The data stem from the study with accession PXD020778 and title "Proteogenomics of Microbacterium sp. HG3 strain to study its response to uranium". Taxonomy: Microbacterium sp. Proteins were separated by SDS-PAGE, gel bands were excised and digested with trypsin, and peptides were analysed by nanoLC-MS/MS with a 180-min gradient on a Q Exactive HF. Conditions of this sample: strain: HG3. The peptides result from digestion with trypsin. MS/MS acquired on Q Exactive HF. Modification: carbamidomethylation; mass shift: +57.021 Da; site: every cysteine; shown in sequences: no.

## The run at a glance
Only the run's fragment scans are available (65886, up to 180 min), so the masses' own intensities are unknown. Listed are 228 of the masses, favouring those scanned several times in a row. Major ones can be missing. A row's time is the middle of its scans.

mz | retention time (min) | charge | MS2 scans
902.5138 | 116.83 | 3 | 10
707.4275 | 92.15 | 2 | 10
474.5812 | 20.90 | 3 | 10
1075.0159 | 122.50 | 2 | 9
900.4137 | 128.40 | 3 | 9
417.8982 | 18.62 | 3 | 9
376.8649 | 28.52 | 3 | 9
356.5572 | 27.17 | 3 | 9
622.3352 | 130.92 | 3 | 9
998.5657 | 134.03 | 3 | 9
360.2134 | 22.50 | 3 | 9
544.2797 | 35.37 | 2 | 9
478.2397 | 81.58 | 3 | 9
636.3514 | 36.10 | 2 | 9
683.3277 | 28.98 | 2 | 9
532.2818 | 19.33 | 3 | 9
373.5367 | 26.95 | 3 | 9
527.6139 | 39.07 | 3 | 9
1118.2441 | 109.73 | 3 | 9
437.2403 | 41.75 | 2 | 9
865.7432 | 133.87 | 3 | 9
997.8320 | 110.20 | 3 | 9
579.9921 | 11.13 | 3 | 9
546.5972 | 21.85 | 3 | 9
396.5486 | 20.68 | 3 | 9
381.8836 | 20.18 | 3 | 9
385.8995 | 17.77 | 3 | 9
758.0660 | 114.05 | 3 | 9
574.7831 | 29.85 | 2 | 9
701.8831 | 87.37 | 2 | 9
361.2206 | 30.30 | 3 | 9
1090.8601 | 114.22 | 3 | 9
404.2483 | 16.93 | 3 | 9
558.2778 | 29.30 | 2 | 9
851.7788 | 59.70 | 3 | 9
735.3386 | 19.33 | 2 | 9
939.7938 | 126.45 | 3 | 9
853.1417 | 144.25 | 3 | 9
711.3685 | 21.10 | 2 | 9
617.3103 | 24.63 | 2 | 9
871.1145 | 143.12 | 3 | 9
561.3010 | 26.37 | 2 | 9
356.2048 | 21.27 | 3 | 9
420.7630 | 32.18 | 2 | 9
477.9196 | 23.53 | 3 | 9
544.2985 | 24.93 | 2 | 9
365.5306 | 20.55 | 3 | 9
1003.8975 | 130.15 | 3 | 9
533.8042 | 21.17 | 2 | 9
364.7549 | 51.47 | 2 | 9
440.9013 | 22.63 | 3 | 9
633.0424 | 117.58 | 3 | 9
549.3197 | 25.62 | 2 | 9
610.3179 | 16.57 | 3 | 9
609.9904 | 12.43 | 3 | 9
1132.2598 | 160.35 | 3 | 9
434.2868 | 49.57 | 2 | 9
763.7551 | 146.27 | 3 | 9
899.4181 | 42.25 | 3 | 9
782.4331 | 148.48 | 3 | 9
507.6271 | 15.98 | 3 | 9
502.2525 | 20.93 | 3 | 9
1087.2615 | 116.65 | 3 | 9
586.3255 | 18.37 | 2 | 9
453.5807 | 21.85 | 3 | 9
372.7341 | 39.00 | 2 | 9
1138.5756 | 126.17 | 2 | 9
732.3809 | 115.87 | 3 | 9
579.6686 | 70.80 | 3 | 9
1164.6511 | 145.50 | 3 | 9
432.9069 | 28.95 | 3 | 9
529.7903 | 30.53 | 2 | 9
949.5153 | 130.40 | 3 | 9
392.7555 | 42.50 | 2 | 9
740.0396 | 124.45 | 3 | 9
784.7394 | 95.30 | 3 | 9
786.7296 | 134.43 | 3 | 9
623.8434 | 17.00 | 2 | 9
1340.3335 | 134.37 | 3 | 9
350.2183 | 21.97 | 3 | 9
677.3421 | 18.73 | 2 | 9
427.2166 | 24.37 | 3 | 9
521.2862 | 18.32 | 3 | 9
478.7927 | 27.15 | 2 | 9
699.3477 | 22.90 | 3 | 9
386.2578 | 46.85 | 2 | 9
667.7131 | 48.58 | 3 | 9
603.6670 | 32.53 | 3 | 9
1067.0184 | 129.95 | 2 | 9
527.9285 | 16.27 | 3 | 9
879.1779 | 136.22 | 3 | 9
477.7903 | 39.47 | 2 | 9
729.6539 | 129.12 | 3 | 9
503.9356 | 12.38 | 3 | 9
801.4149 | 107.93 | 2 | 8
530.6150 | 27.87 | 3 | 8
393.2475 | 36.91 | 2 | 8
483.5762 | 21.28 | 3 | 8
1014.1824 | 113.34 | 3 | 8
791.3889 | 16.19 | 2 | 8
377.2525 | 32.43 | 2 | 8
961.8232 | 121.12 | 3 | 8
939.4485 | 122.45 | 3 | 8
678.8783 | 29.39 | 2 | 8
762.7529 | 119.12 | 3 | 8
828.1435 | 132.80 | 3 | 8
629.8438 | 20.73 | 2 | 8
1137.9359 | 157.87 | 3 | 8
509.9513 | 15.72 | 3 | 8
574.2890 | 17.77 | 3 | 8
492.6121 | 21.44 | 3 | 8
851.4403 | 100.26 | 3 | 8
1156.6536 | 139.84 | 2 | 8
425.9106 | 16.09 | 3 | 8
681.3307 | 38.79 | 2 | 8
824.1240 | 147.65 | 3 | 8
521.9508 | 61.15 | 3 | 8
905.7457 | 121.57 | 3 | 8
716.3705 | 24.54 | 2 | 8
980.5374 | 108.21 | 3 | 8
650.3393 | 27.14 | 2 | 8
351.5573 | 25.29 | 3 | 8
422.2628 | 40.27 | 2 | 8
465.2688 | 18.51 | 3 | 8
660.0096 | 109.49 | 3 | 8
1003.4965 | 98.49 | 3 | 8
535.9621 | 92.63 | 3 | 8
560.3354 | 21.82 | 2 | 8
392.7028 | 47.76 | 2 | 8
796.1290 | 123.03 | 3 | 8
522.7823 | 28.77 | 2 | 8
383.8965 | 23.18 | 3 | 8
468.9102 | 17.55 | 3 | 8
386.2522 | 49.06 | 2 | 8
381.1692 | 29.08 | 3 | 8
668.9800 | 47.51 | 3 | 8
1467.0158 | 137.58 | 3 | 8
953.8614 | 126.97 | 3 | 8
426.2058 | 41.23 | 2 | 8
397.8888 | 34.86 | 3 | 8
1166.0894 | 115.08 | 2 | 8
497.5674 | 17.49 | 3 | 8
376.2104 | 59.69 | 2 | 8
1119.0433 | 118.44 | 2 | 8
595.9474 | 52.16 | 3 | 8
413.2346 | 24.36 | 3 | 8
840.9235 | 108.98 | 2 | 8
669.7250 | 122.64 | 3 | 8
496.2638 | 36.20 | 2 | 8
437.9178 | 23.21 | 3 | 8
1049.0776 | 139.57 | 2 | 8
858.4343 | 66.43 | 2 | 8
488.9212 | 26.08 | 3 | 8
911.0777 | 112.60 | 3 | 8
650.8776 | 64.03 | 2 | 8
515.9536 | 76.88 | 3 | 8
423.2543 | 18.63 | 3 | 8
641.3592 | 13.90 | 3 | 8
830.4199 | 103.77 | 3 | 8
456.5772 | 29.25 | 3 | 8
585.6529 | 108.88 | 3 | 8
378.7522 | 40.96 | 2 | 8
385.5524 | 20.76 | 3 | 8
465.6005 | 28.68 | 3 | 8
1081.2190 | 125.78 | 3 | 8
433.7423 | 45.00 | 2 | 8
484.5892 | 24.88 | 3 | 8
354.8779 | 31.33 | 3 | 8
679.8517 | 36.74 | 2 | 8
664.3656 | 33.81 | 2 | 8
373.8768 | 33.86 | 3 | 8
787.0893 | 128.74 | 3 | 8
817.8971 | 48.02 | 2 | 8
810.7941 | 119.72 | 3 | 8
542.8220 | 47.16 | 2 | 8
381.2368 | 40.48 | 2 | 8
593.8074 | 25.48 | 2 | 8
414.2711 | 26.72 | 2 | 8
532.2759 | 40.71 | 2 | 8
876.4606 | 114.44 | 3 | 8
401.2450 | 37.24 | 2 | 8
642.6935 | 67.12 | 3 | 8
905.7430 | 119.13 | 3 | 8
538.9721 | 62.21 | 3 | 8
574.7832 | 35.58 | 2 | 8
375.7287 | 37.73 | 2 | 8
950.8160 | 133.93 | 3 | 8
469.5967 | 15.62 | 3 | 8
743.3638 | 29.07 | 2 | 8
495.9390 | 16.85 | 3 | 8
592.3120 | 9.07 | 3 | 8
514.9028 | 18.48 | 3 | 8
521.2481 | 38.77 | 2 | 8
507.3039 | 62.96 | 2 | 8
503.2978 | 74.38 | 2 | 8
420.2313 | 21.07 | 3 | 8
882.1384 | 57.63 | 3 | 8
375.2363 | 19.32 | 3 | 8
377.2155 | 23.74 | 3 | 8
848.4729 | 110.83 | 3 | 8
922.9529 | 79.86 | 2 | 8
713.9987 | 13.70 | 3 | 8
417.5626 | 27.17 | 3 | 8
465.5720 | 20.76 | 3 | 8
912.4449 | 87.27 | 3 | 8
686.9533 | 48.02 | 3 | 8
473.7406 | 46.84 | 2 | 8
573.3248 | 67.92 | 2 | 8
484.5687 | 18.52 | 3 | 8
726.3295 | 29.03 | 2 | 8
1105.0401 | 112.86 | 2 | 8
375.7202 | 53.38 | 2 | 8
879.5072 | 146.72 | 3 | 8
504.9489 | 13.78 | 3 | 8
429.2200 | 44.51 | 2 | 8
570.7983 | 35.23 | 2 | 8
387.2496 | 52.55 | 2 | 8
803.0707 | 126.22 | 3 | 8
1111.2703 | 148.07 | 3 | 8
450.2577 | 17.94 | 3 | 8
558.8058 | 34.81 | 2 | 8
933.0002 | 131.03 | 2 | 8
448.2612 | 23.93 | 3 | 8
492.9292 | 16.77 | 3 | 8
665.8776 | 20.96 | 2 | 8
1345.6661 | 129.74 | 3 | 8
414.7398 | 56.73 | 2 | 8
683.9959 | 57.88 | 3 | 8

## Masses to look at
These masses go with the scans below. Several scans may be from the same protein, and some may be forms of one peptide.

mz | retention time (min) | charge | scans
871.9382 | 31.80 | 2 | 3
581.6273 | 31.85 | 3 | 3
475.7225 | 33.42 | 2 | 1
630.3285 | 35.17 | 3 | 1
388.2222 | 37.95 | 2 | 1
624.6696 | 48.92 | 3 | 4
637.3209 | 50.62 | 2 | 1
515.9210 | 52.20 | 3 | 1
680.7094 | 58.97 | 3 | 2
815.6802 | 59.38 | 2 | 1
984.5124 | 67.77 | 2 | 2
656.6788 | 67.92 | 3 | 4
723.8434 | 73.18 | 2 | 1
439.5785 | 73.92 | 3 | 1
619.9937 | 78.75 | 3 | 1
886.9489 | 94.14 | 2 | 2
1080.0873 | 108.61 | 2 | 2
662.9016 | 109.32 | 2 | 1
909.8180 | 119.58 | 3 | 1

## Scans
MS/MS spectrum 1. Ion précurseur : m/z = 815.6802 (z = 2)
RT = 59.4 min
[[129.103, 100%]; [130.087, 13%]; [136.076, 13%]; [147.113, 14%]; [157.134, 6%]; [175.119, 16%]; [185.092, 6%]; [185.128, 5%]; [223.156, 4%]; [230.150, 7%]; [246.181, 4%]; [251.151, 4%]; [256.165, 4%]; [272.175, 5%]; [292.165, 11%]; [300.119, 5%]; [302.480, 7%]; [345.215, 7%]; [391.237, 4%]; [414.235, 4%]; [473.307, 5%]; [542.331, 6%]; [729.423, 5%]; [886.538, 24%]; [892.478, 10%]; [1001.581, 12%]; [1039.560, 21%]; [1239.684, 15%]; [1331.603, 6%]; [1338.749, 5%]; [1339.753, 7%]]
Interpretation: unassigned

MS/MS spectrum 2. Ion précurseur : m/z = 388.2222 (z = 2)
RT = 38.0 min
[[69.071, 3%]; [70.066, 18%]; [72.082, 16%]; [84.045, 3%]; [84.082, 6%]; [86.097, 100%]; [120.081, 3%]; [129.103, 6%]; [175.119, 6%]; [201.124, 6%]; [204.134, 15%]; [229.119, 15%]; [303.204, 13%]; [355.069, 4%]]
Interpretation: IDIMVGK - 90%
From: Holliday junction branch migration DNA helicase RuvB (ruvB, A0ACD4BB51, Microbacterium maritypicum)
Fragment assignments: 204.134 = y2 +GK | 303.204 = y3 +V | 229.119 = b2 +ID | 129.103 = y1-H2O | 201.124 = a2 | 72.082 = imm(V) | 84.082 = imm(K-NH3) | 86.097 = imm(L/I)

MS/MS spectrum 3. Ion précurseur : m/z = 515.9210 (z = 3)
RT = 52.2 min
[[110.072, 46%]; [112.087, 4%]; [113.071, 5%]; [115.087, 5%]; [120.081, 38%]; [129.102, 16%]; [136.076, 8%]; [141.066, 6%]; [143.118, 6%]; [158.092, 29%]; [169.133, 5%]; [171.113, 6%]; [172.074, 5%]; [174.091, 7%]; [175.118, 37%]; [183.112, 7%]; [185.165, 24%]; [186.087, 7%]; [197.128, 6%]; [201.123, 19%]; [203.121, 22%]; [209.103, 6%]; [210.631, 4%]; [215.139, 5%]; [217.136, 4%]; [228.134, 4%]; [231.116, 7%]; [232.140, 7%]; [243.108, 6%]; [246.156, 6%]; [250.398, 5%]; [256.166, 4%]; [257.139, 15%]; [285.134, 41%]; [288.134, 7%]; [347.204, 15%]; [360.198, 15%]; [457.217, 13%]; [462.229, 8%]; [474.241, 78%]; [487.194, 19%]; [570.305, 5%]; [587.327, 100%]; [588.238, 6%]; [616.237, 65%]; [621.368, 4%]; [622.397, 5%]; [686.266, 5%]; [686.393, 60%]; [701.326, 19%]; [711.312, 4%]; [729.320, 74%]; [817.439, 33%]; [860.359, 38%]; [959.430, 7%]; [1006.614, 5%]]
Interpretation: HFSDEIMVLNQGR - 99%
From: ABC transporter ATP-binding protein (F6W70_11465, A0AAD3X0D9, Microbacterium maritypicum)
Fragment assignments: 175.118 = y1 +R | 232.140 = y2 +G | 360.198 = y3 +Q | 474.241 = y4 +N | 587.327 = y5 +L | 686.393 = y6 +V | 817.439 = y7 +M | 285.134 = b2 +HF | 487.194 = b4 +SD | 616.237 = b5 +E | 729.320 = b6 +I | 860.359 = b7 +M | 959.430 = b8 +V | 158.092 = y1-NH3 | 457.217 = y4-NH3 | 570.305 = y5-NH3 | 711.312 = b6-H2O | 257.139 = a2 | 588.238 = a5 | 701.326 = a6 | 186.087 = internal QG | 203.121 = internal MV-CO | 228.134 = internal LN | 231.116 = internal MV | 243.108 = internal NQ | 110.072 = imm(H) | 112.087 = imm(R-NH3) | 120.081 = imm(F)

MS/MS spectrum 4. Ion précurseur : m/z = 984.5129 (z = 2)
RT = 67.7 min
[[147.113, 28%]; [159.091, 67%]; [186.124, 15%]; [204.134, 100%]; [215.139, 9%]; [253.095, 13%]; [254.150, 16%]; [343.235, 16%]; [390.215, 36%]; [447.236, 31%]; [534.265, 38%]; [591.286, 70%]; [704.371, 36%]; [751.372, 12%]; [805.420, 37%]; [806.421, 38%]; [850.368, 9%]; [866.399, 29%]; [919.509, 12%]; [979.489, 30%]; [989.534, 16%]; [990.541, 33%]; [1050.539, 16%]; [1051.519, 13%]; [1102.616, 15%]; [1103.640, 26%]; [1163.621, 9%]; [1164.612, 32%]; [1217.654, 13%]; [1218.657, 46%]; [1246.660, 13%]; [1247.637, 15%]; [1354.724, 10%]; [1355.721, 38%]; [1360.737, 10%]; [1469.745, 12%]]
Interpretation: LTGVENHDIALTLGSGWGK - 99%
Fragment assignments: 147.113 = y1 +K | 204.134 = y2 +G | 390.215 = y3 +W | 447.236 = y4 +G | 534.265 = y5 +S | 591.286 = y6 +G | 704.371 = y7 +L | 805.420 = y8 +T | 989.534 = y10 +AL | 1102.616 = y11 +I | 1217.654 = y12 +D | 1354.724 = y13 +H | 215.139 = b2 +LT | 751.372 = b7 | 866.399 = b8 +D | 979.489 = b9 +I | 1050.539 = b10 +A | 1163.621 = b11 +L | 186.124 = y2-H2O | 254.150 = b3-H2O | 1246.660 = b12-H2O | 1247.637 = b12-NH3 | 253.095 = internal HD | 159.091 = imm(W) | 806.421 = y8 iso1

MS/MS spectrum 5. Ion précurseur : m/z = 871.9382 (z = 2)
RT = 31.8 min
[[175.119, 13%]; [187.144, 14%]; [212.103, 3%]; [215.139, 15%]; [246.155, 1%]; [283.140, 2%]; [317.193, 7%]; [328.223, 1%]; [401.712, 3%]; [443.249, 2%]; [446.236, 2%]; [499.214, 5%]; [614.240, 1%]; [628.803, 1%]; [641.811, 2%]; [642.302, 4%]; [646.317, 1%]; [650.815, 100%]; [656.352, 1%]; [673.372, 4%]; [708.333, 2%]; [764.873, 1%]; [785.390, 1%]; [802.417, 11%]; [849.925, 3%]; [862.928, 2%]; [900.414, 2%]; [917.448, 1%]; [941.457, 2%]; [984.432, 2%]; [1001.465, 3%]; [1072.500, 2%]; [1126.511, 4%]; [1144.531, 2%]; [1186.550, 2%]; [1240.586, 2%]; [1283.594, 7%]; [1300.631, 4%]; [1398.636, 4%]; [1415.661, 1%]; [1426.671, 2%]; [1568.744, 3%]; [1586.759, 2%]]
Interpretation: TLIDPNATDEAREAAR - 99%
Fragment assignments: 175.119 = y1 +R | 246.155 = y2 +A | 317.193 = y3 +A | 446.236 = y4 +E | 673.372 = y6 +AR | 802.417 = y7 +E | 917.448 = y8 +D | 1300.631 = y12 | 650.815 = y12 2+ | 1415.661 = y13 +D | 708.333 = y13 2+ | 764.873 = y14 2+ +I | 215.139 = b2 +TL | 328.223 = b3 +I | 443.249 = b4 +D | 941.457 = b9 | 1426.671 = b13 | 1568.744 = b15 +AA | 656.352 = y6-NH3 | 785.390 = y7-NH3 | 900.414 = y8-NH3 | 1001.465 = y9-NH3 | 1072.500 = y10-NH3 | 1186.550 = y11-NH3 | 1283.594 = y12-NH3 | 641.811 = y12-H2O 2+ | 642.302 = y12-NH3 2+ | 1398.636 = y13-NH3 | 187.144 = a2 | 862.928 = prec-H2O 2+ | 212.103 = internal PN | 283.140 = internal PNA | 499.214 = internal PNATD

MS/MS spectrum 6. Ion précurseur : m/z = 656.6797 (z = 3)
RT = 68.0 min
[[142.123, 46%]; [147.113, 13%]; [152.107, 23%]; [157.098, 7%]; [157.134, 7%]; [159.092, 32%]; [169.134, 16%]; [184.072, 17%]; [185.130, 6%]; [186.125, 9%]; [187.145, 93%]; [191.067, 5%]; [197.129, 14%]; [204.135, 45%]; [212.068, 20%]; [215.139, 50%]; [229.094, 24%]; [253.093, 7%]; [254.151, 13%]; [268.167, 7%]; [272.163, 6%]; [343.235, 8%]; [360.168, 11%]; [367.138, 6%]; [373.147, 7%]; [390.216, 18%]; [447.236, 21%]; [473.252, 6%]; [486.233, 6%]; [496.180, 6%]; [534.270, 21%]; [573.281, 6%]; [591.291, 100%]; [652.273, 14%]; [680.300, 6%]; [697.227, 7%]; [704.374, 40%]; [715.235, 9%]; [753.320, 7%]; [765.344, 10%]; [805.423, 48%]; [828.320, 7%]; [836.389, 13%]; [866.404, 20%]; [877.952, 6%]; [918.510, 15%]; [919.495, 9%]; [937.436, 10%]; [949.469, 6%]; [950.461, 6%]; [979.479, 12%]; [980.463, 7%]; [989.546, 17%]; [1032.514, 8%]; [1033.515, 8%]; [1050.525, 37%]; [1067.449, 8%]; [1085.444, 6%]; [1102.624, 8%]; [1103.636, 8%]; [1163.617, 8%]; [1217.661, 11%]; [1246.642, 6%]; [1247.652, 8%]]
Same neutral mass as scan 4, in a different charge state and at about the same time. Shared peaks include that scan's y4, y5, y6, y7, y8, y10, y11 and y12.
Interpretation: LTGVENHDIALTLGSGWGK - 99%
Fragment assignments: 147.113 = y1 +K | 204.135 = y2 +G | 390.216 = y3 +W | 447.236 = y4 +G | 534.270 = y5 +S | 591.291 = y6 +G | 704.374 = y7 +L | 805.423 = y8 +T | 918.510 = y9 +L | 989.546 = y10 +A | 1102.624 = y11 +I | 1217.661 = y12 +D | 215.139 = b2 +LT | 272.163 = b3 +G | 866.404 = b8 | 979.479 = b9 +I | 1050.525 = b10 +A | 1163.617 = b11 +L | 186.125 = y2-H2O | 573.281 = y6-H2O | 197.129 = b2-H2O | 254.151 = b3-H2O | 1032.514 = b10-H2O | 1246.642 = b12-H2O | 187.145 = a2 | 157.098 = internal GV | 157.134 = internal IA-CO | 185.130 = internal IA | 253.093 = internal HD | 367.138 = internal NHD | 496.180 = internal ENHD | 159.092 = imm(W) | 1033.515 = b10-H2O iso1 | 1103.636 = y11 iso1 | 1247.652 = b12-H2O iso1

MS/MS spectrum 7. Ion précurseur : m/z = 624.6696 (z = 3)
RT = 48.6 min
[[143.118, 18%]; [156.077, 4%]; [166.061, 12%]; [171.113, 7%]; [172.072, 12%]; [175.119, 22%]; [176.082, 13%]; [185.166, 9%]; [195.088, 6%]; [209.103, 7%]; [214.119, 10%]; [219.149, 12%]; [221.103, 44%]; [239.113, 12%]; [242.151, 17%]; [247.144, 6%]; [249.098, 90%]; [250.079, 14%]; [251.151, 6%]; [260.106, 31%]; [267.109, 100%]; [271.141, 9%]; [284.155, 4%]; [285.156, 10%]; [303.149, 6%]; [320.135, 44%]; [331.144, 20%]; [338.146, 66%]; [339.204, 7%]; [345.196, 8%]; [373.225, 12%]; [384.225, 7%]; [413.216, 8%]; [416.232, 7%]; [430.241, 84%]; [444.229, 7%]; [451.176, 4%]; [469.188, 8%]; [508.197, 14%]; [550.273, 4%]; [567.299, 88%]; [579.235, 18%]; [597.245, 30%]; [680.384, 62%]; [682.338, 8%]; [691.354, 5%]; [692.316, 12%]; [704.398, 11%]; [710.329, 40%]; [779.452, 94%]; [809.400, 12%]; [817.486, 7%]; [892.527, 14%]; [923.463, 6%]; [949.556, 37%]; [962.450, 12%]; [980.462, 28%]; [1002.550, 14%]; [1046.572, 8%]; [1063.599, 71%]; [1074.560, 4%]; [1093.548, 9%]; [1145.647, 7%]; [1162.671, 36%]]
Interpretation: EHAMGAIVNGIVLHGPTR - 99%
Fragment assignments: 175.119 = y1 +R | 430.241 = y4 +GPT | 567.299 = y5 +H | 284.155 = y5 2+ | 680.384 = y6 +L | 779.452 = y7 +V | 949.556 = y9 +GI | 1063.599 = y10 +N | 1162.671 = y11 +V | 267.109 = b2 +EH | 338.146 = b3 +A | 469.188 = b4 +M | 597.245 = b6 +GA | 710.329 = b7 +I | 809.400 = b8 +V | 980.462 = b10 +NG | 1093.548 = b11 +I | 413.216 = y4-NH3 | 550.273 = y5-NH3 | 1046.572 = y10-NH3 | 1145.647 = y11-NH3 | 249.098 = b2-H2O | 320.135 = b3-H2O | 451.176 = b4-H2O | 508.197 = b5-H2O | 579.235 = b6-H2O | 692.316 = b7-H2O | 962.450 = b10-H2O | 239.113 = a2 | 682.338 = a7 | 143.118 = internal GI-CO | 171.113 = internal GI | 172.072 = internal NG | 195.088 = internal HG | 209.103 = internal HA | 214.119 = internal VN | 242.151 = internal GAI | 251.151 = internal LH | 260.106 = internal AMG | 271.141 = internal VNG | 285.156 = internal NGI | 331.144 = internal AMGA | 384.225 = internal IVNG

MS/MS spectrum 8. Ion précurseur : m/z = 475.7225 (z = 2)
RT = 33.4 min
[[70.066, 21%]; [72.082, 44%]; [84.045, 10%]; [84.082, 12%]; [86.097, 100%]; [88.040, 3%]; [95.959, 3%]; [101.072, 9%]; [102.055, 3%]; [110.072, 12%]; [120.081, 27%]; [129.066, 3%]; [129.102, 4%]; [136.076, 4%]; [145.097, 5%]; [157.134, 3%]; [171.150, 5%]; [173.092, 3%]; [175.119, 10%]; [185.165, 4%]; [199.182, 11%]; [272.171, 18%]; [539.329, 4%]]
Interpretation: unassigned

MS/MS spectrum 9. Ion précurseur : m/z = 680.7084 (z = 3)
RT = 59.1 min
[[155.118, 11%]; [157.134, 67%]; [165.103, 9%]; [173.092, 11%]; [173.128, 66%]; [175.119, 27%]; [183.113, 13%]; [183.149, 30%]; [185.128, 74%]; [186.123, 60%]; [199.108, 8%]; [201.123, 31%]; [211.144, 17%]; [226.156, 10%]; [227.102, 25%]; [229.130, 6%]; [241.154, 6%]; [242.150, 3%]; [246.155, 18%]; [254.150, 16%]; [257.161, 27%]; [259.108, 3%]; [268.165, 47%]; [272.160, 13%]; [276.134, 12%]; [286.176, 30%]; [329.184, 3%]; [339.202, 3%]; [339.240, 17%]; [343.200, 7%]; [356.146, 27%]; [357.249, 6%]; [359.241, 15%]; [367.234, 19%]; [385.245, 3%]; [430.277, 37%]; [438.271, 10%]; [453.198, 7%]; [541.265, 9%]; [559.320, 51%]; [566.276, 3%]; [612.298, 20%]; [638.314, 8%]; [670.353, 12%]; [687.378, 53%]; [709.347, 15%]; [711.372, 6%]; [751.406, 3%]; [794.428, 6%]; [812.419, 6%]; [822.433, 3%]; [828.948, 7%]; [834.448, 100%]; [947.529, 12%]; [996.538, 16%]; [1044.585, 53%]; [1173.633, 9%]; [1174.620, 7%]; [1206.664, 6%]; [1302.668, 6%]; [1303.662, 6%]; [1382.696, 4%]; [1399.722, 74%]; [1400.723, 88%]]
Interpretation: LATVAGKPEEPIFQEALAR - 99%
Fragment assignments: 175.119 = y1 +R | 246.155 = y2 +A | 359.241 = y3 +L | 430.277 = y4 +A | 559.320 = y5 +E | 687.378 = y6 +Q | 834.448 = y7 +F | 947.529 = y8 +I | 1044.585 = y9 +P | 1173.633 = y10 +E | 1302.668 = y11 +E | 1399.722 = y12 +P | 185.128 = b2 +LA | 286.176 = b3 +T | 385.245 = b4 +V | 996.538 = b10 | 1206.664 = b12 +PI | 229.130 = y2-NH3 | 670.353 = y6-NH3 | 1382.696 = y12-NH3 | 268.165 = b3-H2O | 367.234 = b4-H2O | 438.271 = b5-H2O | 157.134 = a2 | 357.249 = a4 | 173.092 = internal AT | 173.128 = internal TV-CO | 183.113 = internal TV-H2O | 183.149 = internal PI-CO | 186.123 = internal GK | 199.108 = internal PE-CO | 201.123 = internal TV | 211.144 = internal PI | 226.156 = internal KP | 227.102 = internal PE | 254.150 = internal ATV-H2O | 257.161 = internal AGK | 272.160 = internal ATV | 276.134 = internal FQ | 329.184 = internal TVAG | 343.200 = internal ATVA | 356.146 = internal PEE | 453.198 = internal PEEP | 1303.662 = y11 iso1 | 1400.723 = y12 iso1

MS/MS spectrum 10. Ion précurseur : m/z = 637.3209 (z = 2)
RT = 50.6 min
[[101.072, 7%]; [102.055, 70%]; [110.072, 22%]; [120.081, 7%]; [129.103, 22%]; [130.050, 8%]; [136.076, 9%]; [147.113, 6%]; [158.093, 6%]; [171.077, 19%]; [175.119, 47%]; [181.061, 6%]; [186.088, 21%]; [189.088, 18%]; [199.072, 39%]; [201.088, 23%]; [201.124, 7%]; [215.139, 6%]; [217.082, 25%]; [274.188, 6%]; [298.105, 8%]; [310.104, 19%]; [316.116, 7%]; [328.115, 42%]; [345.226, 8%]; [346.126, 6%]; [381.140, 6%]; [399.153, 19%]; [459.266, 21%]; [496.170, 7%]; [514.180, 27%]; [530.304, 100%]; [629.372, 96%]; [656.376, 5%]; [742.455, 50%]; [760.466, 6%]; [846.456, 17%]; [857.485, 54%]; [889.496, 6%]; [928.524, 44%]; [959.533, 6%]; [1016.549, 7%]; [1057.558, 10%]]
Interpretation: ESEADLVANAVR - 99%
Fragment assignments: 175.119 = y1 +R | 274.188 = y2 +V | 345.226 = y3 +A | 459.266 = y4 +N | 530.304 = y5 +A | 629.372 = y6 +V | 742.455 = y7 +L | 857.485 = y8 +D | 928.524 = y9 +A | 1057.558 = y10 +E | 217.082 = b2 +ES | 346.126 = b3 +E | 158.093 = y1-NH3 | 199.072 = b2-H2O | 328.115 = b3-H2O | 399.153 = b4-H2O | 514.180 = b5-H2O | 102.055 = a1 | 189.088 = a2 | 186.088 = internal AN | 201.088 = internal EA | 298.105 = internal EAD-H2O | 316.116 = internal EAD

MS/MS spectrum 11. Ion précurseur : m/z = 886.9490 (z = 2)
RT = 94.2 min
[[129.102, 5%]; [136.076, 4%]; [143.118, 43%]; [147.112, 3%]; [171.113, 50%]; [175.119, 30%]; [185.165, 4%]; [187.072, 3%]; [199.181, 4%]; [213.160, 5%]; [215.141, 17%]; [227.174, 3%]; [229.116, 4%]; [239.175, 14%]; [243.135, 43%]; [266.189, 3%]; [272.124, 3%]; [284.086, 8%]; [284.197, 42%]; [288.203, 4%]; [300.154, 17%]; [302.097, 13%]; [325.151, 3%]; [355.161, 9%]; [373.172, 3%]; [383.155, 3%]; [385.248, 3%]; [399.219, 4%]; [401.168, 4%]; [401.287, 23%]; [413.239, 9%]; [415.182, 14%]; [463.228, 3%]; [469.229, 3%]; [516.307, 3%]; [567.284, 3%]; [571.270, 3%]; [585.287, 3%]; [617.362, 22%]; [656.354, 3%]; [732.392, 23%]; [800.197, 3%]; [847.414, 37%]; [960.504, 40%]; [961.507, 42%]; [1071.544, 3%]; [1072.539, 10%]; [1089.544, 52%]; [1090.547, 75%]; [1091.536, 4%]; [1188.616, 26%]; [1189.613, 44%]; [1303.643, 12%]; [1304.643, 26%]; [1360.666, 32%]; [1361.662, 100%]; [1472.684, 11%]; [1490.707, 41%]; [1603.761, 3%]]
Interpretation: GLLEGDVEIDDTDLLR - 99%
Fragment assignments: 175.119 = y1 +R | 288.203 = y2 +L | 401.287 = y3 +L | 516.307 = y4 +D | 617.362 = y5 +T | 732.392 = y6 +D | 847.414 = y7 +D | 960.504 = y8 +I | 1089.544 = y9 +E | 1188.616 = y10 +V | 1303.643 = y11 +D | 1360.666 = y12 +G | 171.113 = b2 +GL | 284.197 = b3 +L | 413.239 = b4 +E | 585.287 = b6 +GD | 1071.544 = y9-H2O | 1472.684 = y13-NH3 | 266.189 = b3-H2O | 567.284 = b6-H2O | 143.118 = a2 | 385.248 = a4 | 187.072 = internal EG | 199.181 = internal LL-CO | 215.141 = internal LE-CO | 227.174 = internal LL | 229.116 = internal VE | 243.135 = internal LE | 272.124 = internal GDV | 284.086 = internal EGD-H2O | 300.154 = internal LEG | 302.097 = internal EGD | 401.168 = internal EGDV | 415.182 = internal LEGD | 961.507 = y8 iso1

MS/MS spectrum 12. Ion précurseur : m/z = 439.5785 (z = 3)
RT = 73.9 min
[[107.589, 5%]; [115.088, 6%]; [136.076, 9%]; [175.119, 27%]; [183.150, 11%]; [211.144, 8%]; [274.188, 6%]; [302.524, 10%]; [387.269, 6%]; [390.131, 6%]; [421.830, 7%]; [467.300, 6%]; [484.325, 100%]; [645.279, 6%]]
Interpretation: EYDIAAAVPIVR - 90%
From: Histidinol-phosphatase (PWF71_09480, A0AAJ5SGY7, Microbacterium maritypicum)
Fragment assignments: 175.119 = y1 +R | 274.188 = y2 +V | 387.269 = y3 +I | 484.325 = y4 +P | 467.300 = y4-NH3 | 390.131 = b3-H2O | 645.279 = b6-H2O | 183.150 = internal PI-CO | 211.144 = internal PI | 136.076 = imm(Y)

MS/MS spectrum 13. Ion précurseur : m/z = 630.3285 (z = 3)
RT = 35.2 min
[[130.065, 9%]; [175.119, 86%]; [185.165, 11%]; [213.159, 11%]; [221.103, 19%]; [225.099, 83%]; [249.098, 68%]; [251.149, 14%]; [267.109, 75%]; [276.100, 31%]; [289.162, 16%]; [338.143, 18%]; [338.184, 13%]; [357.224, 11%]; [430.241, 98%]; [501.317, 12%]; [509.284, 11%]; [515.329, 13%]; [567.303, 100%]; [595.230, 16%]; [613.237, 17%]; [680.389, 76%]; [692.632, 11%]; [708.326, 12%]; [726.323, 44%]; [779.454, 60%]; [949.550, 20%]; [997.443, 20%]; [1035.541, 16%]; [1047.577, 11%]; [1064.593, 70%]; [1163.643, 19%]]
Compared with scan 7, this peptide measures about 16.98 Da heavier. Recurring here: that scan's b2, b3, y1, y4, y5, y6, y7 and y9. Moved by the same mass: scan 7's b10 to 997.443.
Interpretation: EHAM(ox)GAIVN(deam)GIVLHGPTR - 99%
Fragment assignments: 175.119 = y1 +R | 430.241 = y4 +GPT | 567.303 = y5 +H | 680.389 = y6 +L | 779.454 = y7 +V | 949.550 = y9 +GI | 1064.593 = y10 +N(deam) | 1163.643 = y11 +V | 267.109 = b2 +EH | 338.143 = b3 +A | 613.237 = b6 +M(ox)GA | 726.323 = b7 +I | 997.443 = b10 +VN(deam)G | 1047.577 = y10-NH3 | 249.098 = b2-H2O | 595.230 = b6-H2O | 708.326 = b7-H2O | 185.165 = internal IV-CO | 213.159 = internal IV | 251.149 = internal LH | 276.100 = internal AM(ox)G

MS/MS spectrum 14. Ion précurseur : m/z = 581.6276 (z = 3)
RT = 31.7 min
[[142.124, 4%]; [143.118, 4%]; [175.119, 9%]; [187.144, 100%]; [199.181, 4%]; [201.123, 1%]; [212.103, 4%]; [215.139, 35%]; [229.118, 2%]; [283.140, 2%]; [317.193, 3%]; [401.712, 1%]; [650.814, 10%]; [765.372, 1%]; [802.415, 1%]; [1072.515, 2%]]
The same neutral mass as scan 5, in a different charge state and at about the same time. The peaks in common include scan 5's b2, y1, y3, y7 and y12 2+.
Interpretation: TLIDPNATDEAREAAR - 90%
Fragment assignments: 175.119 = y1 +R | 317.193 = y3 +AA | 802.415 = y7 | 401.712 = y7 2+ | 650.814 = y12 2+ | 215.139 = b2 +TL | 187.144 = a2 | 201.123 = internal ID-CO | 212.103 = internal PN | 229.118 = internal ID | 283.140 = internal PNA

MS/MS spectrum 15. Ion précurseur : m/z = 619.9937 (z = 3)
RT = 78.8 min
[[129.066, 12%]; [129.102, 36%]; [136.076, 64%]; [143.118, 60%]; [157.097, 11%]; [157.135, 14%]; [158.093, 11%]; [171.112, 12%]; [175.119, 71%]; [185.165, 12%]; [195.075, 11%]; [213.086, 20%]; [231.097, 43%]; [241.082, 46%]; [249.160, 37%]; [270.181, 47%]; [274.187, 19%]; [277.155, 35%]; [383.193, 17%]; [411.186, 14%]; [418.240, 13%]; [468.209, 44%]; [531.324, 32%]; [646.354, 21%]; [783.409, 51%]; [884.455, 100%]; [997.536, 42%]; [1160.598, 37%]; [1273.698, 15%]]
Interpretation: EEGLGVLYITHDLATAR - 99%
From: ABC transporter ATP-binding protein (F6W70_11465, A0AAD3X0D9, Microbacterium maritypicum)
Fragment assignments: 175.119 = y1 +R | 418.240 = y4 +ATA | 531.324 = y5 +L | 646.354 = y6 +D | 783.409 = y7 +H | 884.455 = y8 +T | 997.536 = y9 +I | 1160.598 = y10 +Y | 1273.698 = y11 +L | 158.093 = y1-NH3 | 241.082 = b2-H2O | 411.186 = b4-H2O | 468.209 = b5-H2O | 231.097 = a2 | 129.102 = internal GV-CO | 143.118 = internal GL-CO | 157.097 = internal GV | 171.112 = internal GL | 249.160 = internal LY-CO | 270.181 = internal LGV | 277.155 = internal LY | 136.076 = imm(Y)

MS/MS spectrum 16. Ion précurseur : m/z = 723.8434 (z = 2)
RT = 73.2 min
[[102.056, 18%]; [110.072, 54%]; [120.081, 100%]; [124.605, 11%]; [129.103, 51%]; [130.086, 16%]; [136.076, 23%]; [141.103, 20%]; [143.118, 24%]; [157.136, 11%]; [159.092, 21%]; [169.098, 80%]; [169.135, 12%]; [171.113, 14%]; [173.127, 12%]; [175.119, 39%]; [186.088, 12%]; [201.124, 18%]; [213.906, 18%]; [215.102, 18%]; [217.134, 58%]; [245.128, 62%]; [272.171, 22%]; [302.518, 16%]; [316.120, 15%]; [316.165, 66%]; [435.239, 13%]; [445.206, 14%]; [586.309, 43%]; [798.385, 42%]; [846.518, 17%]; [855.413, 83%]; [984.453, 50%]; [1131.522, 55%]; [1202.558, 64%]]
Interpretation: FPAFEGPDWQPR - 99%
Fragment assignments: 175.119 = y1 +R | 272.171 = y2 +P | 586.309 = y4 +WQ | 798.385 = y6 +PD | 855.413 = y7 +G | 984.453 = y8 +E | 1131.522 = y9 +F | 1202.558 = y10 +A | 245.128 = b2 +FP | 316.165 = b3 +A | 217.134 = a2 | 141.103 = internal PA-CO | 169.098 = internal PA | 445.206 = internal PAFE | 102.056 = imm(E) | 120.081 = imm(F) | 159.092 = imm(W)

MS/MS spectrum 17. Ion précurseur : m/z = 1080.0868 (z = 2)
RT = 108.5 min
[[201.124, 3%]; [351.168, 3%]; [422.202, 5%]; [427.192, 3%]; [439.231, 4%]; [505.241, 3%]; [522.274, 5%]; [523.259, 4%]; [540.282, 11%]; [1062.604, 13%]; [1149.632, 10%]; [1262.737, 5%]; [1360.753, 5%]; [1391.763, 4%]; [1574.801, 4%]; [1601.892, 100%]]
Interpretation: GAGATSIPLELSPFTLVGATTR - 60%; else anything else - 40%
From: Holliday junction branch migration DNA helicase RuvB (ruvB, A0ACD4BB51, Microbacterium maritypicum), if the peptide is right
Fragment assignments: 1062.604 = y10 | 1149.632 = y11 +S | 1391.763 = y13 +EL | 1601.892 = y15 +PL | 427.192 = b6-H2O | 540.282 = b7-H2O | 201.124 = internal SI

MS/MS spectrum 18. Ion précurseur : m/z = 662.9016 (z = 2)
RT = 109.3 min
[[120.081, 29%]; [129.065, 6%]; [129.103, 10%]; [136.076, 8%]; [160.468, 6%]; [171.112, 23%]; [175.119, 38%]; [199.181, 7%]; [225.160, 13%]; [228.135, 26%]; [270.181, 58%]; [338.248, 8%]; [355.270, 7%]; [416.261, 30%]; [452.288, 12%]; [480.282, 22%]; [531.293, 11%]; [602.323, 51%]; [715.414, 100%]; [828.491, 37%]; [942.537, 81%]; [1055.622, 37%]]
Interpretation: LGVLNLLADLQR - 99%
From: ABC transporter ATP-binding protein (F6W70_11465, A0AAD3X0D9, Microbacterium maritypicum)
Fragment assignments: 175.119 = y1 +R | 416.261 = y3 +LQ | 531.293 = y4 +D | 602.323 = y5 +A | 715.414 = y6 +L | 828.491 = y7 +L | 942.537 = y8 +N | 1055.622 = y9 +L | 171.112 = b2 +LG | 270.181 = b3 +V | 480.282 = b5-NH3 | 228.135 = internal LN

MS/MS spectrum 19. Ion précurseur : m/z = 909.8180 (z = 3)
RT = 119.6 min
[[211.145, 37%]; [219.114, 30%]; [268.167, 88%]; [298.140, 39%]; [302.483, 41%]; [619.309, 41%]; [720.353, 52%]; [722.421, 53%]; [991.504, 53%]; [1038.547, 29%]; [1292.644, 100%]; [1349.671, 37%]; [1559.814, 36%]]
Interpretation: MQGLGVIADAVLPLGPGFTAVTGETGAGK - 60%; else anything else - 40%
Fragment assignments: 619.309 = y7 | 720.353 = y8 +T | 991.504 = y11 +TAV | 1292.644 = y14 +PGF | 1349.671 = y15 +G | 1559.814 = y17 +PL | 1038.547 = b11-NH3 | 211.145 = internal LP | 268.167 = internal PLG

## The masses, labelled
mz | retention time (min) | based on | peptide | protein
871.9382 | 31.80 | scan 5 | TLIDPNATDEAREAAR | -
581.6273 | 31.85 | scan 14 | TLIDPNATDEAREAAR | -
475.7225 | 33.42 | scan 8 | unknown | -
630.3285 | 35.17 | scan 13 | EHAM(ox)GAIVN(deam)GIVLHGPTR | -
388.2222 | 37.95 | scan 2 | IDIMVGK | ruvB
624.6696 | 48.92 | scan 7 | EHAMGAIVNGIVLHGPTR | -
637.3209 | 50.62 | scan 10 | ESEADLVANAVR | -
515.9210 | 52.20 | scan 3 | HFSDEIMVLNQGR | ABC transporter ATP-binding protein (A0AAD3X0D9)
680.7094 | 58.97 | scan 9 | LATVAGKPEEPIFQEALAR | -
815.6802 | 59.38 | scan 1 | unknown | -
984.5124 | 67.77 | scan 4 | LTGVENHDIALTLGSGWGK | -
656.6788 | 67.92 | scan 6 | LTGVENHDIALTLGSGWGK | -
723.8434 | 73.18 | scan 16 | FPAFEGPDWQPR | -
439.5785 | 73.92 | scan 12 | EYDIAAAVPIVR | Histidinol-phosphatase (A0AAJ5SGY7)
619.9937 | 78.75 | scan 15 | EEGLGVLYITHDLATAR | ABC transporter ATP-binding protein (A0AAD3X0D9)
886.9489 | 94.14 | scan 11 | GLLEGDVEIDDTDLLR | -
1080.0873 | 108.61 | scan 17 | GAGATSIPLELSPFTLVGATTR (uncertain) | ruvB, if the peptide is right
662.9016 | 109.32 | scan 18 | LGVLNLLADLQR | ABC transporter ATP-binding protein (A0AAD3X0D9)
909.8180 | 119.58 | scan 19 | MQGLGVIADAVLPLGPGFTAVTGETGAGK (uncertain) | -

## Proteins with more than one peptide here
- Scans 3, 15 and 18: 3 peptides of ABC transporter ATP-binding protein (F6W70_11465, A0AAD3X0D9, Microbacterium maritypicum). These scans cover residues 184-225 of its 268 residues.